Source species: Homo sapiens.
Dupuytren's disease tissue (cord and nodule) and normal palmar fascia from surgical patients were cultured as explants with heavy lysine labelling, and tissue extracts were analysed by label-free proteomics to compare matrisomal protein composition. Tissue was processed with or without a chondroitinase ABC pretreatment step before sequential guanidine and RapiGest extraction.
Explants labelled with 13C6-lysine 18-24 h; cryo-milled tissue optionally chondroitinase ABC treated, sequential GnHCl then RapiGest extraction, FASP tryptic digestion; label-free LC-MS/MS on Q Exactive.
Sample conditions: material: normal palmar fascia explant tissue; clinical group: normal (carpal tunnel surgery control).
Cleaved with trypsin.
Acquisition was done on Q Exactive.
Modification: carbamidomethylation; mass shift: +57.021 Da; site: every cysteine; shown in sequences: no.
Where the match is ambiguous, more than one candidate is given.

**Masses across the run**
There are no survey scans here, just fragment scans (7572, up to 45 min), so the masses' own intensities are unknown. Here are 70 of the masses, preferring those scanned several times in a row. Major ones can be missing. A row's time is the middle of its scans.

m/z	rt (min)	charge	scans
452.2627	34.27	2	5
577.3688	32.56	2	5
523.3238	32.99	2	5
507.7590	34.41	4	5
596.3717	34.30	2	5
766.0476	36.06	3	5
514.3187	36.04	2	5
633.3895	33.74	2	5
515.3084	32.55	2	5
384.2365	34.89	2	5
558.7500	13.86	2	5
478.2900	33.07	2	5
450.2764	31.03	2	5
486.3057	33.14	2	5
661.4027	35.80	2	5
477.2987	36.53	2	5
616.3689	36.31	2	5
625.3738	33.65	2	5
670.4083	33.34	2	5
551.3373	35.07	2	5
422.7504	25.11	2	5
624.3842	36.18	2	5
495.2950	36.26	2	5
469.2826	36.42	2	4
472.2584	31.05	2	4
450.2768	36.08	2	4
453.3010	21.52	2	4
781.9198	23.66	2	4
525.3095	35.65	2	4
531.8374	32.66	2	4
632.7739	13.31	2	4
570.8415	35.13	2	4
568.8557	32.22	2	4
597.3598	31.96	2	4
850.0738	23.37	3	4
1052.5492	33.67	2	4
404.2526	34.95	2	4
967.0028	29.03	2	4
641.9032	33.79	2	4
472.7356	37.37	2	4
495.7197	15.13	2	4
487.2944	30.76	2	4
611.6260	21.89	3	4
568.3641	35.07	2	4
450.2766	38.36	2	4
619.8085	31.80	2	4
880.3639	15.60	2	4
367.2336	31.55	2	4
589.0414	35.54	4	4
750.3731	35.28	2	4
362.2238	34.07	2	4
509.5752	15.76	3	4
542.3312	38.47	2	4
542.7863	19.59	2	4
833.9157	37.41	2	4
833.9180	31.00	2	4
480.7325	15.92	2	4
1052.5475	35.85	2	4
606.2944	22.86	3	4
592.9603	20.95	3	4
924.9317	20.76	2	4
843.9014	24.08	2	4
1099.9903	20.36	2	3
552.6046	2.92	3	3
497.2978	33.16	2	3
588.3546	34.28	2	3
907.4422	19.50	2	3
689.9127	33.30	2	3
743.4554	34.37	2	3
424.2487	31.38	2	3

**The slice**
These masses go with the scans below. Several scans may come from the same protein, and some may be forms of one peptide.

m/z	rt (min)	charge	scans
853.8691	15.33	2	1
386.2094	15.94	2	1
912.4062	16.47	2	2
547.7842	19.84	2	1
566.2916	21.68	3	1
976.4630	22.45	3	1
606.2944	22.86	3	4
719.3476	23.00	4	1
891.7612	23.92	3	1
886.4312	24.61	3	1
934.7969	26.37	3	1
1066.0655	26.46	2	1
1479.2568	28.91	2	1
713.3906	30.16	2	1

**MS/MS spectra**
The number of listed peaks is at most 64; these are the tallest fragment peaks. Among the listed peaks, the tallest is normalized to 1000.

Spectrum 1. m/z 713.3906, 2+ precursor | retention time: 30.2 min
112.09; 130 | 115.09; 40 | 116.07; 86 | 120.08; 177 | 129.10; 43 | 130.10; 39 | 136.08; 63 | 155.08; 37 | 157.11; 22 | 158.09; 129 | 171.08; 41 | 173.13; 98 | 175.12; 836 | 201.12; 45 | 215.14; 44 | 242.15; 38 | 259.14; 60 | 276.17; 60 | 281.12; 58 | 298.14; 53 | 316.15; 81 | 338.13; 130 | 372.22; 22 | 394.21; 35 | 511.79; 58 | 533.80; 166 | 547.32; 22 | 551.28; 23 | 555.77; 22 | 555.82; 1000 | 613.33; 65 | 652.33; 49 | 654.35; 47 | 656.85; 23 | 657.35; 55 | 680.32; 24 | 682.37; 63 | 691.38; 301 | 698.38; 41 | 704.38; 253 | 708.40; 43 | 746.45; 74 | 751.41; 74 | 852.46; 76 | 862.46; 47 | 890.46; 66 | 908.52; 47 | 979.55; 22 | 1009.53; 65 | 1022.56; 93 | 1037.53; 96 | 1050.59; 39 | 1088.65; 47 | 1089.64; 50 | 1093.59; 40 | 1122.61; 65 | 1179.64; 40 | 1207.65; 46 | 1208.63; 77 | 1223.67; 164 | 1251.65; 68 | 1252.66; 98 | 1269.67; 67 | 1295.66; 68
Matches: {"LSDAGITPLFLTR and a sodium ion in place of a proton (+21.982 Da), position not fixed by the fragments": "90%"}
From: Collagen alpha-3(VI) chain (COL6A3, P12111)
Annotated peaks:
112.09; 130 Imm-R-NH3 | 115.09; 40 ? | 116.07; 86 ? | 120.08; 177 Imm-F | 129.10; 43 ? | 130.10; 39 ? | 136.08; 63 ? | 155.08; 37 ? | 157.11; 22 y1-H2O | 158.09; 129 y1-NH3 | 171.08; 41 ? | 173.13; 98 a2 | 175.12; 836 y1 | 201.12; 45 b2 | 215.14; 44 int IT | 242.15; 38 int AGI | 259.14; 60 y2-NH3 | 276.17; 60 y2 | 281.12; 58 ? | 298.14; 53 ? | 316.15; 81 ? | 338.13; 130 b3 | 372.22; 22 y3-NH3 | 394.21; 35 ? | 511.79; 58 ? | 533.80; 166 ? | 547.32; 22 ? | 551.28; 23 ? | 555.77; 22 ? | 555.82; 1000 ? | 613.33; 65 y11^2 | 652.33; 49 ? | 654.35; 47 ? | 656.85; 23 y12^2 | 657.35; 55 ? | 680.32; 24 b7 | 682.37; 63 ? | 691.38; 301 ? | 698.38; 41 ? | 704.38; 253 precursor-H2O^2 | 708.40; 43 ? | 746.45; 74 y6 | 751.41; 74 ? | 852.46; 76 ? | 862.46; 47 a9 | 890.46; 66 b9 | 908.52; 47 ? | 979.55; 22 ? | 1009.53; 65 a10 | 1022.56; 93 ? | 1037.53; 96 b10 | 1050.59; 39 ? | 1088.65; 47 y10 | 1089.64; 50 y10 M+1 | 1093.59; 40 ? | 1122.61; 65 ? | 1179.64; 40 ? | 1207.65; 46 y11-H2O | 1208.63; 77 y11-NH3 | 1223.67; 164 a12 | 1251.65; 68 b12 | 1252.66; 98 b12 M+1 | 1269.67; 67 ? | 1295.66; 68 y12-NH3

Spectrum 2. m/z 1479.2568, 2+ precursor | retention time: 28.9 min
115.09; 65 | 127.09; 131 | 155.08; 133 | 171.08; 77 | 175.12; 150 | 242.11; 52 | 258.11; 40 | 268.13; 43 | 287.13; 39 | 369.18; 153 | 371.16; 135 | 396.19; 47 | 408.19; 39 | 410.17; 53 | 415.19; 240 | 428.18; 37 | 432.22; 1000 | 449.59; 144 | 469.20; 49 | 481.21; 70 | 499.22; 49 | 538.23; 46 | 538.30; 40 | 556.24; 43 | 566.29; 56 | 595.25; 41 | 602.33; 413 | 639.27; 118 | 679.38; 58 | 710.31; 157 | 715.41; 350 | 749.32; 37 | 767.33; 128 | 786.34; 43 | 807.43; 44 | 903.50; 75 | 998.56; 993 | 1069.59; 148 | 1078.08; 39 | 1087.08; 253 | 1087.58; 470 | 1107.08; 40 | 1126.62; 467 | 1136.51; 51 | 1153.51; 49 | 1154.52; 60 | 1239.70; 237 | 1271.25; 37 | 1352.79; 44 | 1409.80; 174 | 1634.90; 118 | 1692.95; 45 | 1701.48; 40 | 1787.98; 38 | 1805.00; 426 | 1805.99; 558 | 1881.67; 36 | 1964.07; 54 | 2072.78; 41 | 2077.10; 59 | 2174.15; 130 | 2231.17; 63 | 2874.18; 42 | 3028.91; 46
Matches: {"GPSGEAGTAGPP(ox)GTP(ox)GPQGLLGAP(ox)GILGLP(ox)GSR": "70%"}
From: Collagen alpha-2(I) chain (COL1A2, P08123), if the peptide is right
Annotated peaks:
115.09; 65 ? | 127.09; 131 a2 | 155.08; 133 b2 | 171.08; 77 int P(ox)G | 175.12; 150 y1 | 242.11; 52 b3 | 258.11; 40 int GEA | 268.13; 43 int GPP(ox) | 287.13; 39 int GTAG | 369.18; 153 int PP(ox)GT | 371.16; 135 int PSGE | 396.19; 47 int P(ox)GPQ | 408.19; 39 ? | 410.17; 53 b5-H2O | 415.19; 240 y4-NH3 | 428.18; 37 b5 | 432.22; 1000 y4 | 449.59; 144 ? | 469.20; 49 ? | 481.21; 70 b6-H2O | 499.22; 49 b6 | 538.23; 46 b7-H2O | 538.30; 40 ? | 556.24; 43 b7 | 566.29; 56 int P(ox)GPQGL | 595.25; 41 ? | 602.33; 413 y6 | 639.27; 118 b8-H2O | 679.38; 58 ? | 710.31; 157 b9-H2O | 715.41; 350 y7 | 749.32; 37 ? | 767.33; 128 b10-H2O | 786.34; 43 ? | 807.43; 44 ? | 903.50; 75 ? | 998.56; 993 y10 | 1069.59; 148 y11 | 1078.08; 39 y23-H2O^2 | 1087.08; 253 y23^2 | 1087.58; 470 y23^2 M+1 | 1107.08; 40 y24-NH3^2 | 1126.62; 467 y12 | 1136.51; 51 ? | 1153.51; 49 b14 | 1154.52; 60 b14 M+1 | 1239.70; 237 y13 | 1271.25; 37 ? | 1352.79; 44 y14 | 1409.80; 174 y15 | 1634.90; 118 y17 | 1692.95; 45 ? | 1701.48; 40 ? | 1787.98; 38 y19-NH3 | 1805.00; 426 y19 | 1805.99; 558 y19 M+1 | 1881.67; 36 ? | 1964.07; 54 ? | 2072.78; 41 ? | 2077.10; 59 ? | 2174.15; 130 ? | 2231.17; 63 ? | 2874.18; 42 ? | 3028.91; 46 ?

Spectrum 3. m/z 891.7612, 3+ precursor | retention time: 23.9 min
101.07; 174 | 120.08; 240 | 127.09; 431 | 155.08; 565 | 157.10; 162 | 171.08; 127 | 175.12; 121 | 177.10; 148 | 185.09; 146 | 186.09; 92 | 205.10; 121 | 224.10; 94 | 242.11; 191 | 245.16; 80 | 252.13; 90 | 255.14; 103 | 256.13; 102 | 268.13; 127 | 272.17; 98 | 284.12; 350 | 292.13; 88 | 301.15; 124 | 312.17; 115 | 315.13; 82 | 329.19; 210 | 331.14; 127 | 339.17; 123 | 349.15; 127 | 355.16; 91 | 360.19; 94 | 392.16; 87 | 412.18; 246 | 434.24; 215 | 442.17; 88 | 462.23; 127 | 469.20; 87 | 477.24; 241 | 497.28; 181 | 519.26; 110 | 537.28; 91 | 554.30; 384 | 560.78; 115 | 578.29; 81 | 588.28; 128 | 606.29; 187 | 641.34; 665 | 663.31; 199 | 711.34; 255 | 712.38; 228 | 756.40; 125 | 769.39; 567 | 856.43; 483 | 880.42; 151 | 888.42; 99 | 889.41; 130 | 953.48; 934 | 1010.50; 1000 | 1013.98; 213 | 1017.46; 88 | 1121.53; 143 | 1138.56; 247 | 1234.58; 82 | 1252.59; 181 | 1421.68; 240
Matches: {"GFSGLQGPPGPP(ox)GSPGEQGPSGASGPAGPR": "35%", "GFSGLQGPP(ox)GPPGSPGEQGPSGASGPAGPR": "25%"}
Same sequence; the site is what is uncertain.
From: Collagen alpha-1(I) chain (COL1A1, P02452), if the peptide is right
Annotated peaks for the first candidate:
101.07; 174 Imm-Q | 120.08; 240 Imm-F | 127.09; 431 int GP-CO | 155.08; 565 int GP | 157.10; 162 int SP-CO | 171.08; 127 int P(ox)G | 175.12; 121 y1 | 177.10; 148 a2 | 185.09; 146 int SP | 186.09; 92 int QG | 205.10; 121 b2 | 224.10; 94 int GSP-H2O | 242.11; 191 int GSP | 245.16; 80 ? | 252.13; 90 int GPP | 255.14; 103 y2-NH3 | 256.13; 102 ? | 268.13; 127 int GPP(ox) | 272.17; 98 y2 | 284.12; 350 int PGE | 292.13; 88 b3 | 301.15; 124 ? | 312.17; 115 y3-NH3 | 315.13; 82 int GEQ | 329.19; 210 y3 | 331.14; 127 b4-H2O | 339.17; 123 ? | 349.15; 127 b4 | 355.16; 91 int PP(ox)GS | 360.19; 94 ? | 392.16; 87 ? | 412.18; 246 int PGEQ | 434.24; 215 a5 | 442.17; 88 ? | 462.23; 127 b5 | 469.20; 87 int PGEQG | 477.24; 241 y11^2 | 497.28; 181 y5 | 519.26; 110 int PPGPP(ox)G | 537.28; 91 y6-NH3 | 554.30; 384 y6 | 560.78; 115 y13-H2O^2 | 578.29; 81 ? | 588.28; 128 ? | 606.29; 187 ? | 641.34; 665 y7 | 663.31; 199 ? | 711.34; 255 y16^2 | 712.38; 228 y8 | 756.40; 125 ? | 769.39; 567 y9 | 856.43; 483 y10 | 880.42; 151 ? | 888.42; 99 y20^2 | 889.41; 130 ? | 953.48; 934 y11 | 1010.50; 1000 y12 | 1013.98; 213 y23^2 | 1017.46; 88 ? | 1121.53; 143 y13-NH3 | 1138.56; 247 y13 | 1234.58; 82 b14-H2O | 1252.59; 181 b14 | 1421.68; 240 y16

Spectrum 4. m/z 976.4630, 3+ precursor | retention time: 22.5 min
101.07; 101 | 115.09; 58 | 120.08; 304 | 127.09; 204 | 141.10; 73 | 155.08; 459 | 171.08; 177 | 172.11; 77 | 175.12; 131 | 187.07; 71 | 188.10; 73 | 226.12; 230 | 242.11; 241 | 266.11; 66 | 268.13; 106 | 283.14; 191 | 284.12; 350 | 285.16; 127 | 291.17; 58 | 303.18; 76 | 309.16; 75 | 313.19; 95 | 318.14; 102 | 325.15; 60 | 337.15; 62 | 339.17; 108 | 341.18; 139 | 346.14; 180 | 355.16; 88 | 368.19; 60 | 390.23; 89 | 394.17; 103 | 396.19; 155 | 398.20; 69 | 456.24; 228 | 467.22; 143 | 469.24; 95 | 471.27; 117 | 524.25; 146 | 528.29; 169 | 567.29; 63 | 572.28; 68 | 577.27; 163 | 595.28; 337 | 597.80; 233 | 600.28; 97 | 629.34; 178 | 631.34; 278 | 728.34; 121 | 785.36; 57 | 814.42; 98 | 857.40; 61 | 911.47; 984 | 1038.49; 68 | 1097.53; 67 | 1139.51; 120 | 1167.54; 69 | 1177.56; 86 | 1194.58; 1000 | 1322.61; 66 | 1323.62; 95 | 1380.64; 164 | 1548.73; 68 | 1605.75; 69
Matches: no reliable match

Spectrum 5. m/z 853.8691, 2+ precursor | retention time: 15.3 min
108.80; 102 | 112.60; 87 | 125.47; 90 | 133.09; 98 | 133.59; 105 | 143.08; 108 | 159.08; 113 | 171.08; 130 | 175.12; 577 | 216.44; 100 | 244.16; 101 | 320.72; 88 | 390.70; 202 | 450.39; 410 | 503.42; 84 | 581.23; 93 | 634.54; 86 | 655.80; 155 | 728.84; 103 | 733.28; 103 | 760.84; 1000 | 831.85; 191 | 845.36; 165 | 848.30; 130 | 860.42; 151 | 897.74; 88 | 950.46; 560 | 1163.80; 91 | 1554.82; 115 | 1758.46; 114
Matches: no reliable match

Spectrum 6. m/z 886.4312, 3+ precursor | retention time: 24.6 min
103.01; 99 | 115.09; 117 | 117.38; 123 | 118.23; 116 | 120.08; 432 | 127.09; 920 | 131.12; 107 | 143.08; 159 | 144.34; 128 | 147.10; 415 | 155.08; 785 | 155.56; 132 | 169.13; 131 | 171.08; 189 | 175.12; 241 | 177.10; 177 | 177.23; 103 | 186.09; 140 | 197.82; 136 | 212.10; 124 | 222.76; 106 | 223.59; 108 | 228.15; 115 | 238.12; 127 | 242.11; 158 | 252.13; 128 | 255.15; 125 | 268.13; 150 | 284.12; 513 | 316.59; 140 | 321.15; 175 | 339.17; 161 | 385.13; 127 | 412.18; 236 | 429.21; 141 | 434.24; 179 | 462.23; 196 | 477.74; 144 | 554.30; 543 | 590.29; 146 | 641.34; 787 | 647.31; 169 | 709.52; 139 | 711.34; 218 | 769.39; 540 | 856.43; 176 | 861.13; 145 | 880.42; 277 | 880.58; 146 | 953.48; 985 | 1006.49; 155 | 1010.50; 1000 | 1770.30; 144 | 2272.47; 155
Matches: {"GFSGLQGPPGPPGSPGEQGPSGASGPAGPR": "90%"}
From: Collagen alpha-1(I) chain (COL1A1, P02452)
Annotated peaks:
103.01; 99 ? | 115.09; 117 ? | 117.38; 123 ? | 118.23; 116 ? | 120.08; 432 Imm-F | 127.09; 920 int GP-CO | 131.12; 107 ? | 143.08; 159 ? | 144.34; 128 ? | 147.10; 415 ? | 155.08; 785 int GP | 155.56; 132 ? | 169.13; 131 ? | 171.08; 189 ? | 175.12; 241 y1 | 177.10; 177 a2 | 177.23; 103 ? | 186.09; 140 int QG | 197.82; 136 ? | 212.10; 124 ? | 222.76; 106 ? | 223.59; 108 ? | 228.15; 115 ? | 238.12; 127 ? | 242.11; 158 int PGS | 252.13; 128 int GPP | 255.15; 125 y2-NH3 | 268.13; 150 ? | 284.12; 513 int PGE | 316.59; 140 ? | 321.15; 175 ? | 339.17; 161 int PPGS | 385.13; 127 ? | 412.18; 236 int PGEQ | 429.21; 141 ? | 434.24; 179 a5 | 462.23; 196 b5 | 477.74; 144 ? | 554.30; 543 y6 | 590.29; 146 b6 | 641.34; 787 y7 | 647.31; 169 b7 | 709.52; 139 ? | 711.34; 218 y16^2 | 769.39; 540 y9 | 856.43; 176 y10 | 861.13; 145 ? | 880.42; 277 y20^2 | 880.58; 146 ? | 953.48; 985 y11 | 1006.49; 155 ? | 1010.50; 1000 y12 | 1770.30; 144 ? | 2272.47; 155 ?

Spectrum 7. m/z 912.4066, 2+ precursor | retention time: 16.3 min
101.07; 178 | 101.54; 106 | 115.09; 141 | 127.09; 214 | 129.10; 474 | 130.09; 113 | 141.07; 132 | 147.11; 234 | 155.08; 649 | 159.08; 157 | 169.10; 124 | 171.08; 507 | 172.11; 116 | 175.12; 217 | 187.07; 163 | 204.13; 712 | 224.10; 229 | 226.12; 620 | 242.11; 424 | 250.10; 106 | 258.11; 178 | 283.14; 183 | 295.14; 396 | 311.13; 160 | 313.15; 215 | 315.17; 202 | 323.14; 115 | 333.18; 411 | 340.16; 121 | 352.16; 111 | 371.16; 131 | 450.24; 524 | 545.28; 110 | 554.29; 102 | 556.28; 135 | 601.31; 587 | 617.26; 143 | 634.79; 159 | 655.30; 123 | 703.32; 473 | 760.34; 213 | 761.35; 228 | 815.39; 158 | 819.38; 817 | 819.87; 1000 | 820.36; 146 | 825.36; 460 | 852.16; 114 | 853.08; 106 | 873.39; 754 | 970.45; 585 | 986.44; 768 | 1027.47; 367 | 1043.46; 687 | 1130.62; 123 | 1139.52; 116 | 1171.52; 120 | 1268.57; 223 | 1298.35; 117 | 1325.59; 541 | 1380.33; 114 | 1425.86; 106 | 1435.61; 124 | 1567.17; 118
Matches: {"GEPGSAGPQGP(ox)P(ox)GPSGEEGK": "70%"}
From: Collagen alpha-2(I) chain (COL1A2, P08123), if the peptide is right
Annotated peaks:
101.07; 178 Imm-Q | 101.54; 106 ? | 115.09; 141 ? | 127.09; 214 ? | 129.10; 474 y1-H2O | 130.09; 113 y1-NH3 | 141.07; 132 ? | 147.11; 234 y1 | 155.08; 649 ? | 159.08; 157 a2 | 169.10; 124 ? | 171.08; 507 ? | 172.11; 116 ? | 175.12; 217 ? | 187.07; 163 b2 | 204.13; 712 y2 | 224.10; 229 int PGS-H2O | 226.12; 620 int AGP | 242.11; 424 int PGS | 250.10; 106 ? | 258.11; 178 ? | 283.14; 183 int GPQ | 295.14; 396 ? | 311.13; 160 ? | 313.15; 215 int PGSA | 315.17; 202 y3-H2O | 323.14; 115 b4-H2O | 333.18; 411 y3 | 340.16; 121 int GPQG | 352.16; 111 ? | 371.16; 131 int EPGS | 450.24; 524 ? | 545.28; 110 ? | 554.29; 102 ? | 556.28; 135 ? | 601.31; 587 ? | 617.26; 143 ? | 634.79; 159 y13^2 | 655.30; 123 ? | 703.32; 473 y7 | 760.34; 213 y8 | 761.35; 228 ? | 815.39; 158 ? | 819.38; 817 y18^2 | 819.87; 1000 y18^2 M+1 | 820.36; 146 b10-H2O | 825.36; 460 ? | 852.16; 114 ? | 853.08; 106 ? | 873.39; 754 y9 | 970.45; 585 ? | 986.44; 768 y10 | 1027.47; 367 ? | 1043.46; 687 y11 | 1130.62; 123 ? | 1139.52; 116 ? | 1171.52; 120 y12 | 1268.57; 223 y13 | 1298.35; 117 ? | 1325.59; 541 y14 | 1380.33; 114 ? | 1425.86; 106 ? | 1435.61; 124 ? | 1567.17; 118 ?

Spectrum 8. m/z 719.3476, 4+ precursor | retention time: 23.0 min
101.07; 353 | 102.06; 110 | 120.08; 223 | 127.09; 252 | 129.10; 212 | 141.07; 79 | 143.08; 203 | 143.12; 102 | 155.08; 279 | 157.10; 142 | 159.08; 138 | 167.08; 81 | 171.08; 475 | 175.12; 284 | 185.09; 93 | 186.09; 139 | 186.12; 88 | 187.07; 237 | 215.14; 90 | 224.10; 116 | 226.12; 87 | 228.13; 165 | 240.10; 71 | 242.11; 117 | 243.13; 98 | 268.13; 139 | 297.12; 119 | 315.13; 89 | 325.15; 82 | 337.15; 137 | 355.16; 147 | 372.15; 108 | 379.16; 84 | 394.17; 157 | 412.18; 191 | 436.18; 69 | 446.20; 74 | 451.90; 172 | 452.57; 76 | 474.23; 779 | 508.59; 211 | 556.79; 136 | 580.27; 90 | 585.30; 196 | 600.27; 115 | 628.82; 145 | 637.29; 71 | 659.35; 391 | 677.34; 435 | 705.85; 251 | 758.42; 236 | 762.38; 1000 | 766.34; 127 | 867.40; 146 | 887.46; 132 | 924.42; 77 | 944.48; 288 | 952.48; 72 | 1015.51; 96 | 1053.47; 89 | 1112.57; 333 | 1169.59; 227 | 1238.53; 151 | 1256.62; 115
Matches: {"GEQGPP(ox)GPP(ox)GFQGLP(ox)GPSGPAGEVGKP(ox)GER": "60%"}
From: Collagen alpha-2(I) chain (COL1A2, P08123), if the peptide is right
Annotated peaks:
101.07; 353 Imm-Q | 102.06; 110 Imm-E | 120.08; 223 Imm-F | 127.09; 252 int GP-CO | 129.10; 212 int VG-CO | 141.07; 79 ? | 143.08; 203 int P(ox)G-CO | 143.12; 102 ? | 155.08; 279 int GP | 157.10; 142 int VG | 159.08; 138 a2 | 167.08; 81 int PS-H2O | 171.08; 475 int P(ox)G | 175.12; 284 y1 | 185.09; 93 int PS | 186.09; 139 int QG | 186.12; 88 int GK | 187.07; 237 b2 | 215.14; 90 ? | 224.10; 116 int GPS-H2O | 226.12; 87 int GPA | 228.13; 165 ? | 240.10; 71 ? | 242.11; 117 int GPS | 243.13; 98 ? | 268.13; 139 int GPP(ox) | 297.12; 119 b3-H2O | 315.13; 89 b3 | 325.15; 82 int GPP(ox)G | 337.15; 137 ? | 355.16; 147 int P(ox)GPS | 372.15; 108 b4 | 379.16; 84 ? | 394.17; 157 ? | 412.18; 191 int EQGP | 436.18; 69 ? | 446.20; 74 int P(ox)GFQ | 451.90; 172 y14^3 | 452.57; 76 ? | 474.23; 779 y4 | 508.59; 211 y16^3 | 556.79; 136 y11^2 | 580.27; 90 ? | 585.30; 196 y12^2 | 600.27; 115 int PP(ox)GFQG | 628.82; 145 y13^2 | 637.29; 71 ? | 659.35; 391 y6 | 677.34; 435 y14^2 | 705.85; 251 y15^2 | 758.42; 236 y7 | 762.38; 1000 y16^2 | 766.34; 127 ? | 867.40; 146 ? | 887.46; 132 y8 | 924.42; 77 ? | 944.48; 288 y9 | 952.48; 72 ? | 1015.51; 96 y10 | 1053.47; 89 b11 | 1112.57; 333 y11 | 1169.59; 227 y12 | 1238.53; 151 b13 | 1256.62; 115 y13

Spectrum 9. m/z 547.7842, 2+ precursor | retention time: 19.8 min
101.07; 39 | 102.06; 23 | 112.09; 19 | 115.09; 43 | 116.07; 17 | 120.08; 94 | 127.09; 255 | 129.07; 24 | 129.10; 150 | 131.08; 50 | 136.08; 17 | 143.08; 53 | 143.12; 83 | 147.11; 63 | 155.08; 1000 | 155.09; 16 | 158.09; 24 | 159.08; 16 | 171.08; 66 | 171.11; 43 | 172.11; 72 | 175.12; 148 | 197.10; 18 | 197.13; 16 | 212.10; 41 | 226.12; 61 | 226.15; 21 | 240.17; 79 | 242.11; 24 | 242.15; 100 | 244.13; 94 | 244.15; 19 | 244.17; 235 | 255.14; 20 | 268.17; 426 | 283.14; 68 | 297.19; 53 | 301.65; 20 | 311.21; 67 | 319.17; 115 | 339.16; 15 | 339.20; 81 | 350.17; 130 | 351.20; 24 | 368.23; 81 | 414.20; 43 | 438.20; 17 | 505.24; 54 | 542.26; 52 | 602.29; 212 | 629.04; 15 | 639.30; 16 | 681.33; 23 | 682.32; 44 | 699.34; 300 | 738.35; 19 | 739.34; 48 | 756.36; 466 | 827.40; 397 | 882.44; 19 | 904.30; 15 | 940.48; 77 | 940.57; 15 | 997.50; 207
Matches: {"PGLAGPPGESGR": "99%"}
From: Collagen alpha-1(I) chain (COL1A1, P02452)
Annotated peaks:
101.07; 39 int AG-CO | 102.06; 23 Imm-E | 112.09; 19 Imm-R-NH3 | 115.09; 43 ? | 116.07; 17 ? | 120.08; 94 ? | 127.09; 255 a2 | 129.07; 24 int AG | 129.10; 150 ? | 131.08; 50 ? | 136.08; 17 ? | 143.08; 53 ? | 143.12; 83 int GL-CO | 147.11; 63 ? | 155.08; 1000 b2 | 155.09; 16 ? | 158.09; 24 y1-NH3 | 159.08; 16 ? | 171.08; 66 ? | 171.11; 43 int GL | 172.11; 72 ? | 175.12; 148 y1 | 197.10; 18 ? | 197.13; 16 ? | 212.10; 41 ? | 226.12; 61 int AGP | 226.15; 21 ? | 240.17; 79 a3 | 242.11; 24 ? | 242.15; 100 int GLA | 244.13; 94 ? | 244.15; 19 ? | 244.17; 235 ? | 255.14; 20 ? | 268.17; 426 b3 | 283.14; 68 ? | 297.19; 53 ? | 301.65; 20 y6^2 | 311.21; 67 a4 | 319.17; 115 y3 | 339.16; 15 ? | 339.20; 81 b4 | 350.17; 130 y7^2 | 351.20; 24 ? | 368.23; 81 ? | 414.20; 43 ? | 438.20; 17 ? | 505.24; 54 y5 | 542.26; 52 ? | 602.29; 212 y6 | 629.04; 15 ? | 639.30; 16 ? | 681.33; 23 y7-H2O | 682.32; 44 y7-NH3 | 699.34; 300 y7 | 738.35; 19 y8-H2O | 739.34; 48 y8-NH3 | 756.36; 466 y8 | 827.40; 397 y9 | 882.44; 19 ? | 904.30; 15 ? | 940.48; 77 y10 | 940.57; 15 ? | 997.50; 207 y11

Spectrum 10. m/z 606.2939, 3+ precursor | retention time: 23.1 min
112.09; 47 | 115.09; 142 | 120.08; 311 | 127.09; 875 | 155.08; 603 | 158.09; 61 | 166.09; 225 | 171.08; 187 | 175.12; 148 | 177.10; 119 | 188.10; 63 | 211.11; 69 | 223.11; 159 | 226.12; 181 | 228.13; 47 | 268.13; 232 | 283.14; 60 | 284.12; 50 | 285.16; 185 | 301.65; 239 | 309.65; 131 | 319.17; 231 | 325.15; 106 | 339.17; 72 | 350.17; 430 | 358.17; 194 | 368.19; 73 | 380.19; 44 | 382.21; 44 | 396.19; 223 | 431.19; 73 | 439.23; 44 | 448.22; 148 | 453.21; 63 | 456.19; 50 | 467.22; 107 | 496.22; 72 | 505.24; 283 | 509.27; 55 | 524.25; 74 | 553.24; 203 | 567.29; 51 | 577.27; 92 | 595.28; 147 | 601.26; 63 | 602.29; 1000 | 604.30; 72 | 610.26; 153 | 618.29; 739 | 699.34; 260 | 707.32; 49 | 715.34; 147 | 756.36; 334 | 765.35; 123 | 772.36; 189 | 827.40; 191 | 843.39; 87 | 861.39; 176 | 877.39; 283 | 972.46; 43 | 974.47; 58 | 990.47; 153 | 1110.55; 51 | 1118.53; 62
Against scan 9, the neutral mass is about 722.31 Da heavier. Shared peaks include that scan's y3, y5, y6, y6^2, y7, y7^2, y8 and y9. Moved by the same mass: that scan's b2 to 877.39 (b10 here), b3 to 990.47 (b11 here).
Matches: {"GPP(ox)GPMGPP(ox)GLAGPPGESGR": "65%", "GP(ox)PGPMGPP(ox)GLAGPPGESGR": "5%"}
Same sequence; the site is what is uncertain.
From: Collagen alpha-1(I) chain (COL1A1, P02452), if the peptide is right
Annotated peaks for the first candidate:
112.09; 47 Imm-R-NH3 | 115.09; 142 ? | 120.08; 311 ? | 127.09; 875 a2 | 155.08; 603 b2 | 158.09; 61 y1-NH3 | 166.09; 225 ? | 171.08; 187 int P(ox)G | 175.12; 148 y1 | 177.10; 119 ? | 188.10; 63 ? | 211.11; 69 int PP(ox) | 223.11; 159 ? | 226.12; 181 int AGP | 228.13; 47 ? | 268.13; 232 b3 | 283.14; 60 ? | 284.12; 50 int PGE | 285.16; 185 ? | 301.65; 239 y6^2 | 309.65; 131 ? | 319.17; 231 y3 | 325.15; 106 b4 | 339.17; 72 ? | 350.17; 430 y7^2 | 358.17; 194 ? | 368.19; 73 ? | 380.19; 44 ? | 382.21; 44 ? | 396.19; 223 ? | 431.19; 73 y4-NH3 | 439.23; 44 ? | 448.22; 148 y4 | 453.21; 63 ? | 456.19; 50 int P(ox)GPMG | 467.22; 107 ? | 496.22; 72 int PP(ox)GPM | 505.24; 283 y5 | 509.27; 55 int PP(ox)GLAG | 524.25; 74 ? | 553.24; 203 b6 | 567.29; 51 ? | 577.27; 92 ? | 595.28; 147 ? | 601.26; 63 ? | 602.29; 1000 y6 | 604.30; 72 y13^2 | 610.26; 153 b7 | 618.29; 739 ? | 699.34; 260 y7 | 707.32; 49 b8 | 715.34; 147 ? | 756.36; 334 y8 | 765.35; 123 ? | 772.36; 189 ? | 827.40; 191 y9 | 843.39; 87 ? | 861.39; 176 ? | 877.39; 283 b10 | 972.46; 43 b11-H2O | 974.47; 58 ? | 990.47; 153 b11 | 1110.55; 51 y12 | 1118.53; 62 b13

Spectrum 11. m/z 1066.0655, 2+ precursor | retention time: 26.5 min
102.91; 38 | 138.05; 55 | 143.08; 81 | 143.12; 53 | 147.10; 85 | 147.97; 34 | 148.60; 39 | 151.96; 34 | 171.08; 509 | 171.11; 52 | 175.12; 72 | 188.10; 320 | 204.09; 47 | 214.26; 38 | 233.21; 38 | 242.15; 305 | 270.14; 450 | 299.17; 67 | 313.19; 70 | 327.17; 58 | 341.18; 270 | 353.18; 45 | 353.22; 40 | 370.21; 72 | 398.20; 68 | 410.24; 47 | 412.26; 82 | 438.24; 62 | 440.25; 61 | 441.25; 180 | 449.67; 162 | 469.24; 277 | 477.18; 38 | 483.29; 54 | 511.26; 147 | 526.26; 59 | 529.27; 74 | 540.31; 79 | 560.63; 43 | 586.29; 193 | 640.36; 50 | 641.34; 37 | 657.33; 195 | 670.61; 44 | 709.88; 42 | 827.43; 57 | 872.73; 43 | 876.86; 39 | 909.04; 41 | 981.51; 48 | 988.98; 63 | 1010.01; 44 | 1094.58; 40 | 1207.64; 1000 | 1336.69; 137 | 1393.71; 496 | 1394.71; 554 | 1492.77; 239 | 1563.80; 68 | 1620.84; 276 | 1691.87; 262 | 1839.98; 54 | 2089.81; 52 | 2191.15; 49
Matches: {"GLP(ox)GVAGAVGEP(ox)GPLGIAGP(ox)P(ox)GAR": "70%"}
From: Collagen alpha-2(I) chain (COL1A2, P08123), if the peptide is right
Annotated peaks:
102.91; 38 ? | 138.05; 55 ? | 143.08; 81 int P(ox)G-CO | 143.12; 53 a2 | 147.10; 85 ? | 147.97; 34 ? | 148.60; 39 ? | 151.96; 34 ? | 171.08; 509 int P(ox)G | 171.11; 52 b2 | 175.12; 72 y1 | 188.10; 320 ? | 204.09; 47 ? | 214.26; 38 ? | 233.21; 38 ? | 242.15; 305 int GIA | 270.14; 450 int P(ox)GV | 299.17; 67 int VAGA | 313.19; 70 a4 | 327.17; 58 ? | 341.18; 270 b4 | 353.18; 45 ? | 353.22; 40 ? | 370.21; 72 ? | 398.20; 68 int P(ox)GVAG | 410.24; 47 ? | 412.26; 82 a5 | 438.24; 62 int P(ox)GPLG | 440.25; 61 b5 | 441.25; 180 ? | 449.67; 162 ? | 469.24; 277 int P(ox)GVAGA | 477.18; 38 ? | 483.29; 54 ? | 511.26; 147 ? | 526.26; 59 ? | 529.27; 74 y5 | 540.31; 79 ? | 560.63; 43 ? | 586.29; 193 y6 | 640.36; 50 ? | 641.34; 37 ? | 657.33; 195 y7 | 670.61; 44 ? | 709.88; 42 ? | 827.43; 57 y9 | 872.73; 43 ? | 876.86; 39 ? | 909.04; 41 ? | 981.51; 48 ? | 988.98; 63 ? | 1010.01; 44 ? | 1094.58; 40 y12 | 1207.64; 1000 y13 | 1336.69; 137 y14 | 1393.71; 496 y15 | 1394.71; 554 y15 M+1 | 1492.77; 239 y16 | 1563.80; 68 y17 | 1620.84; 276 y18 | 1691.87; 262 y19 | 1839.98; 54 ? | 2089.81; 52 ? | 2191.15; 49 ?

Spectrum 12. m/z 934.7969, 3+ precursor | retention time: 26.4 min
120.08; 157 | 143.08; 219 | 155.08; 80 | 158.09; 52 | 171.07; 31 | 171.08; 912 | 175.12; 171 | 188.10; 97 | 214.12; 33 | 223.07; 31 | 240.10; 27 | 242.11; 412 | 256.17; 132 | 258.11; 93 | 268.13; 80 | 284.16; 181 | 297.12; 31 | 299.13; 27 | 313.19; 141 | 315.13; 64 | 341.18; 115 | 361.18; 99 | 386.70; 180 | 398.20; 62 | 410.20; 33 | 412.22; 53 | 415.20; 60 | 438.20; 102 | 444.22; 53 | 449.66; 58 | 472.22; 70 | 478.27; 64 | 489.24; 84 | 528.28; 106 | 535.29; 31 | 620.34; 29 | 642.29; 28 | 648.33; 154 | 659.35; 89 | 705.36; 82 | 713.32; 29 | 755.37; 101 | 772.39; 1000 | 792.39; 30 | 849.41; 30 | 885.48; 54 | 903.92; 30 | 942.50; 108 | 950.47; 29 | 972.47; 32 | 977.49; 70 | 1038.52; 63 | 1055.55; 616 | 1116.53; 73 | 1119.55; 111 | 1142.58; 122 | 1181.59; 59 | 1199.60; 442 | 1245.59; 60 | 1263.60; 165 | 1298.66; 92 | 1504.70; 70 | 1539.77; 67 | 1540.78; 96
Matches: {"GSP(ox)GPP(ox)GPIGPP(ox)GFP(ox)GAVGSP(ox)GLP(ox)GLQGER": "60%"}
From: Collagen alpha-1(XVI) chain (COL16A1, Q07092), if the peptide is right
Annotated peaks:
120.08; 157 Imm-F | 143.08; 219 int P(ox)G-CO | 155.08; 80 int GP | 158.09; 52 y1-NH3 | 171.07; 31 ? | 171.08; 912 int P(ox)G | 175.12; 171 y1 | 188.10; 97 ? | 214.12; 33 ? | 223.07; 31 ? | 240.10; 27 b3-H2O | 242.11; 412 int P(ox)GA | 256.17; 132 ? | 258.11; 93 b3 | 268.13; 80 int P(ox)GP | 284.16; 181 int P(ox)GL | 297.12; 31 b4-H2O | 299.13; 27 ? | 313.19; 141 ? | 315.13; 64 b4 | 341.18; 115 int P(ox)GAV | 361.18; 99 y3 | 386.70; 180 y7^2 | 398.20; 62 int P(ox)GAVG | 410.20; 33 ? | 412.22; 53 int P(ox)GLQ | 415.20; 60 int PP(ox)GF | 438.20; 102 int P(ox)GPP(ox)G | 444.22; 53 ? | 449.66; 58 ? | 472.22; 70 y4-NH3 | 478.27; 64 int PP(ox)GPI | 489.24; 84 y4 | 528.28; 106 y10^2 | 535.29; 31 int PP(ox)GPIG | 620.34; 29 ? | 642.29; 28 ? | 648.33; 154 ? | 659.35; 89 y6 | 705.36; 82 y15-NH3^2 | 713.32; 29 ? | 755.37; 101 y7-NH3 | 772.39; 1000 y7 | 792.39; 30 b9 | 849.41; 30 b10 | 885.48; 54 y8 | 903.92; 30 ? | 942.50; 108 y9 | 950.47; 29 ? | 972.47; 32 ? | 977.49; 70 y20^2 | 1038.52; 63 y10-NH3 | 1055.55; 616 y10 | 1116.53; 73 b13 | 1119.55; 111 ? | 1142.58; 122 y11 | 1181.59; 59 y12-H2O | 1199.60; 442 y12 | 1245.59; 60 b14-H2O | 1263.60; 165 b14 | 1298.66; 92 y13 | 1504.70; 70 b17 | 1539.77; 67 y16 | 1540.78; 96 y16 M+1

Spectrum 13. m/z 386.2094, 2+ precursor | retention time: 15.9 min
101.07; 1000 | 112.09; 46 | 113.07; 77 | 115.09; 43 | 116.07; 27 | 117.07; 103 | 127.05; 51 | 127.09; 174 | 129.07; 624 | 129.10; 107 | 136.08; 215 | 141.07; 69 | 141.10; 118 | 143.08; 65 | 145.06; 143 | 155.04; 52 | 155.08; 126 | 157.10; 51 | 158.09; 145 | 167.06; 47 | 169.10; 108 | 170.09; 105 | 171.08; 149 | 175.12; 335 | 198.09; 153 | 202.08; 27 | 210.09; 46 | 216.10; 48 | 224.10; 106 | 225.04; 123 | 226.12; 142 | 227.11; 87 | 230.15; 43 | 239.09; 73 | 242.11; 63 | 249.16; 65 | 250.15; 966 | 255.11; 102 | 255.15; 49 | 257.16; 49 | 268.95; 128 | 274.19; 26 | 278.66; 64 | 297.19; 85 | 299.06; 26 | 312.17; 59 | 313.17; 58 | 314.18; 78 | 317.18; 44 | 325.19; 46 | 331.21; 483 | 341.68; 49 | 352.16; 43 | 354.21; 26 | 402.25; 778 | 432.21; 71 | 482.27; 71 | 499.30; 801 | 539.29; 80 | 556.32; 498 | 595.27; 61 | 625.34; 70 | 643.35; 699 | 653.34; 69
Matches: {"GASGPAGVR": "99%"}
From: Collagen alpha-2(I) chain (COL1A2, P08123)
Annotated peaks:
101.07; 1000 a2 | 112.09; 46 Imm-R-NH3 | 113.07; 77 ? | 115.09; 43 ? | 116.07; 27 ? | 117.07; 103 int SG-CO | 127.05; 51 int SG-H2O | 127.09; 174 int GP-CO | 129.07; 624 b2 | 129.10; 107 int GV-CO | 136.08; 215 ? | 141.07; 69 ? | 141.10; 118 int PA-CO | 143.08; 65 ? | 145.06; 143 int SG | 155.04; 52 ? | 155.08; 126 int GP | 157.10; 51 int GV | 158.09; 145 y1-NH3 | 167.06; 47 ? | 169.10; 108 int PA | 170.09; 105 ? | 171.08; 149 ? | 175.12; 335 y1 | 198.09; 153 b3-H2O | 202.08; 27 ? | 210.09; 46 ? | 216.10; 48 b3 | 224.10; 106 int SGP-H2O | 225.04; 123 ? | 226.12; 142 int GPA | 227.11; 87 ? | 230.15; 43 ? | 239.09; 73 ? | 242.11; 63 int SGP | 249.16; 65 ? | 250.15; 966 y5^2 | 255.11; 102 b4-H2O | 255.15; 49 ? | 257.16; 49 y2-NH3 | 268.95; 128 ? | 274.19; 26 y2 | 278.66; 64 y6^2 | 297.19; 85 ? | 299.06; 26 ? | 312.17; 59 ? | 313.17; 58 y7-H2O^2 | 314.18; 78 y3-NH3 | 317.18; 44 ? | 325.19; 46 int PAGV | 331.21; 483 y3 | 341.68; 49 ? | 352.16; 43 b5-H2O | 354.21; 26 ? | 402.25; 778 y4 | 432.21; 71 ? | 482.27; 71 y5-NH3 | 499.30; 801 y5 | 539.29; 80 y6-NH3 | 556.32; 498 y6 | 595.27; 61 ? | 625.34; 70 y7-H2O | 643.35; 699 y7 | 653.34; 69 ?

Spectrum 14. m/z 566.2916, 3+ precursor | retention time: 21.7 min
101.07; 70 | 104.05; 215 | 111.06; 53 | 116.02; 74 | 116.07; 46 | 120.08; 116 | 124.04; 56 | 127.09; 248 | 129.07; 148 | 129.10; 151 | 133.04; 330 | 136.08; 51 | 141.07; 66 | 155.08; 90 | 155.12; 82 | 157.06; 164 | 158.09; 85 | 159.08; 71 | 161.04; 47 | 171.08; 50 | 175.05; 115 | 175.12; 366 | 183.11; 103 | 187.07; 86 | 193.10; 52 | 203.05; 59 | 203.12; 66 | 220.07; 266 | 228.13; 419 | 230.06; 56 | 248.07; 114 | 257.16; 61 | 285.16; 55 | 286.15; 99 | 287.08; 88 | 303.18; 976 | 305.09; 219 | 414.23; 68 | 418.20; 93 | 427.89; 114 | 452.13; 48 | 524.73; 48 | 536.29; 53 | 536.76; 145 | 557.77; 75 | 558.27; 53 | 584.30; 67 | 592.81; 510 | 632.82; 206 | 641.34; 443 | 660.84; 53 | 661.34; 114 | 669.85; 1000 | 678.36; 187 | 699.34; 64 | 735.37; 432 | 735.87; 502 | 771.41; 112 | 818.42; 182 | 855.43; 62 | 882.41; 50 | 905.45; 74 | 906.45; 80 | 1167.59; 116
Matches: {"AGVMGPP(ox)GSRGASGPAGVR": "90%"}
From: Collagen alpha-2(I) chain (COL1A2, P08123)
Annotated peaks:
101.07; 70 a2 | 104.05; 215 Imm-M | 111.06; 53 b2-H2O | 116.02; 74 ? | 116.07; 46 ? | 120.08; 116 ? | 124.04; 56 ? | 127.09; 248 int GP-CO | 129.07; 148 b2 | 129.10; 151 ? | 133.04; 330 ? | 136.08; 51 ? | 141.07; 66 int AS-H2O | 155.08; 90 int GP | 155.12; 82 ? | 157.06; 164 ? | 158.09; 85 y1-NH3 | 159.08; 71 int AS | 161.04; 47 ? | 171.08; 50 int P(ox)G | 175.05; 115 ? | 175.12; 366 y1 | 183.11; 103 ? | 187.07; 86 ? | 193.10; 52 ? | 203.05; 59 ? | 203.12; 66 ? | 220.07; 266 ? | 228.13; 419 b3 | 230.06; 56 ? | 248.07; 114 ? | 257.16; 61 y2-NH3 | 285.16; 55 ? | 286.15; 99 ? | 287.08; 88 ? | 303.18; 976 ? | 305.09; 219 ? | 414.23; 68 ? | 418.20; 93 ? | 427.89; 114 ? | 452.13; 48 ? | 524.73; 48 ? | 536.29; 53 y12^2 | 536.76; 145 ? | 557.77; 75 ? | 558.27; 53 ? | 584.30; 67 y13-NH3^2 | 592.81; 510 y13^2 | 632.82; 206 y14-NH3^2 | 641.34; 443 y14^2 | 660.84; 53 y15-H2O^2 | 661.34; 114 y15-NH3^2 | 669.85; 1000 y15^2 | 678.36; 187 ? | 699.34; 64 ? | 735.37; 432 y16^2 | 735.87; 502 y16^2 M+1 | 771.41; 112 y9 | 818.42; 182 ? | 855.43; 62 ? | 882.41; 50 ? | 905.45; 74 ? | 906.45; 80 ? | 1167.59; 116 y13-NH3

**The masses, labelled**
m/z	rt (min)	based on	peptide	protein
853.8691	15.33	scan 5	not assigned	-
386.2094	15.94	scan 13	GASGPAGVR	COL1A2
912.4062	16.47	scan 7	GEPGSAGPQGP(ox)P(ox)GPSGEEGK (uncertain)	COL1A2, if the peptide is right
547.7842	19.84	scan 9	PGLAGPPGESGR	COL1A1
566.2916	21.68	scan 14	AGVMGPP(ox)GSRGASGPAGVR	COL1A2
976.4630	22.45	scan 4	not assigned	-
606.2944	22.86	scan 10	GPP(ox)GPMGPP(ox)GLAGPPGESGR (uncertain)	COL1A1, if the peptide is right
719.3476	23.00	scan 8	GEQGPP(ox)GPP(ox)GFQGLP(ox)GPSGPAGEVGKP(ox)GER (uncertain)	COL1A2, if the peptide is right
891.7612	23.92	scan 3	GFSGLQGPPGPP(ox)GSPGEQGPSGASGPAGPR (only a guess)	COL1A1, if the peptide is right
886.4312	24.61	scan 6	GFSGLQGPPGPPGSPGEQGPSGASGPAGPR	COL1A1
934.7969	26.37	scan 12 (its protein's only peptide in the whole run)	GSP(ox)GPP(ox)GPIGPP(ox)GFP(ox)GAVGSP(ox)GLP(ox)GLQGER (uncertain)	COL16A1, if the peptide is right (rests on one peptide)
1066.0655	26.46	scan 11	GLP(ox)GVAGAVGEP(ox)GPLGIAGP(ox)P(ox)GAR (uncertain)	COL1A2, if the peptide is right
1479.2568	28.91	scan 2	GPSGEAGTAGPP(ox)GTP(ox)GPQGLLGAP(ox)GILGLP(ox)GSR (uncertain)	COL1A2, if the peptide is right
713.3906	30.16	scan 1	LSDAGITPLFLTR, carrying a sodium ion in place of a proton (+21.982 Da) at an undetermined site	COL6A3

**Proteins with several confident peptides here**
- Scans 6 and 9: 2 peptides of Collagen alpha-1(I) chain (COL1A1, P02452). These scans cover residues 1003-1014 and 1112-1141 of its 1464 residues. Scans 3 and 10 may belong here too.
- Scans 13 and 14: 2 peptides of Collagen alpha-2(I) chain (COL1A2, P08123). These scans cover residues 414-432 of its 1366 residues. Scans 2, 7, 8 and 11 may belong here too.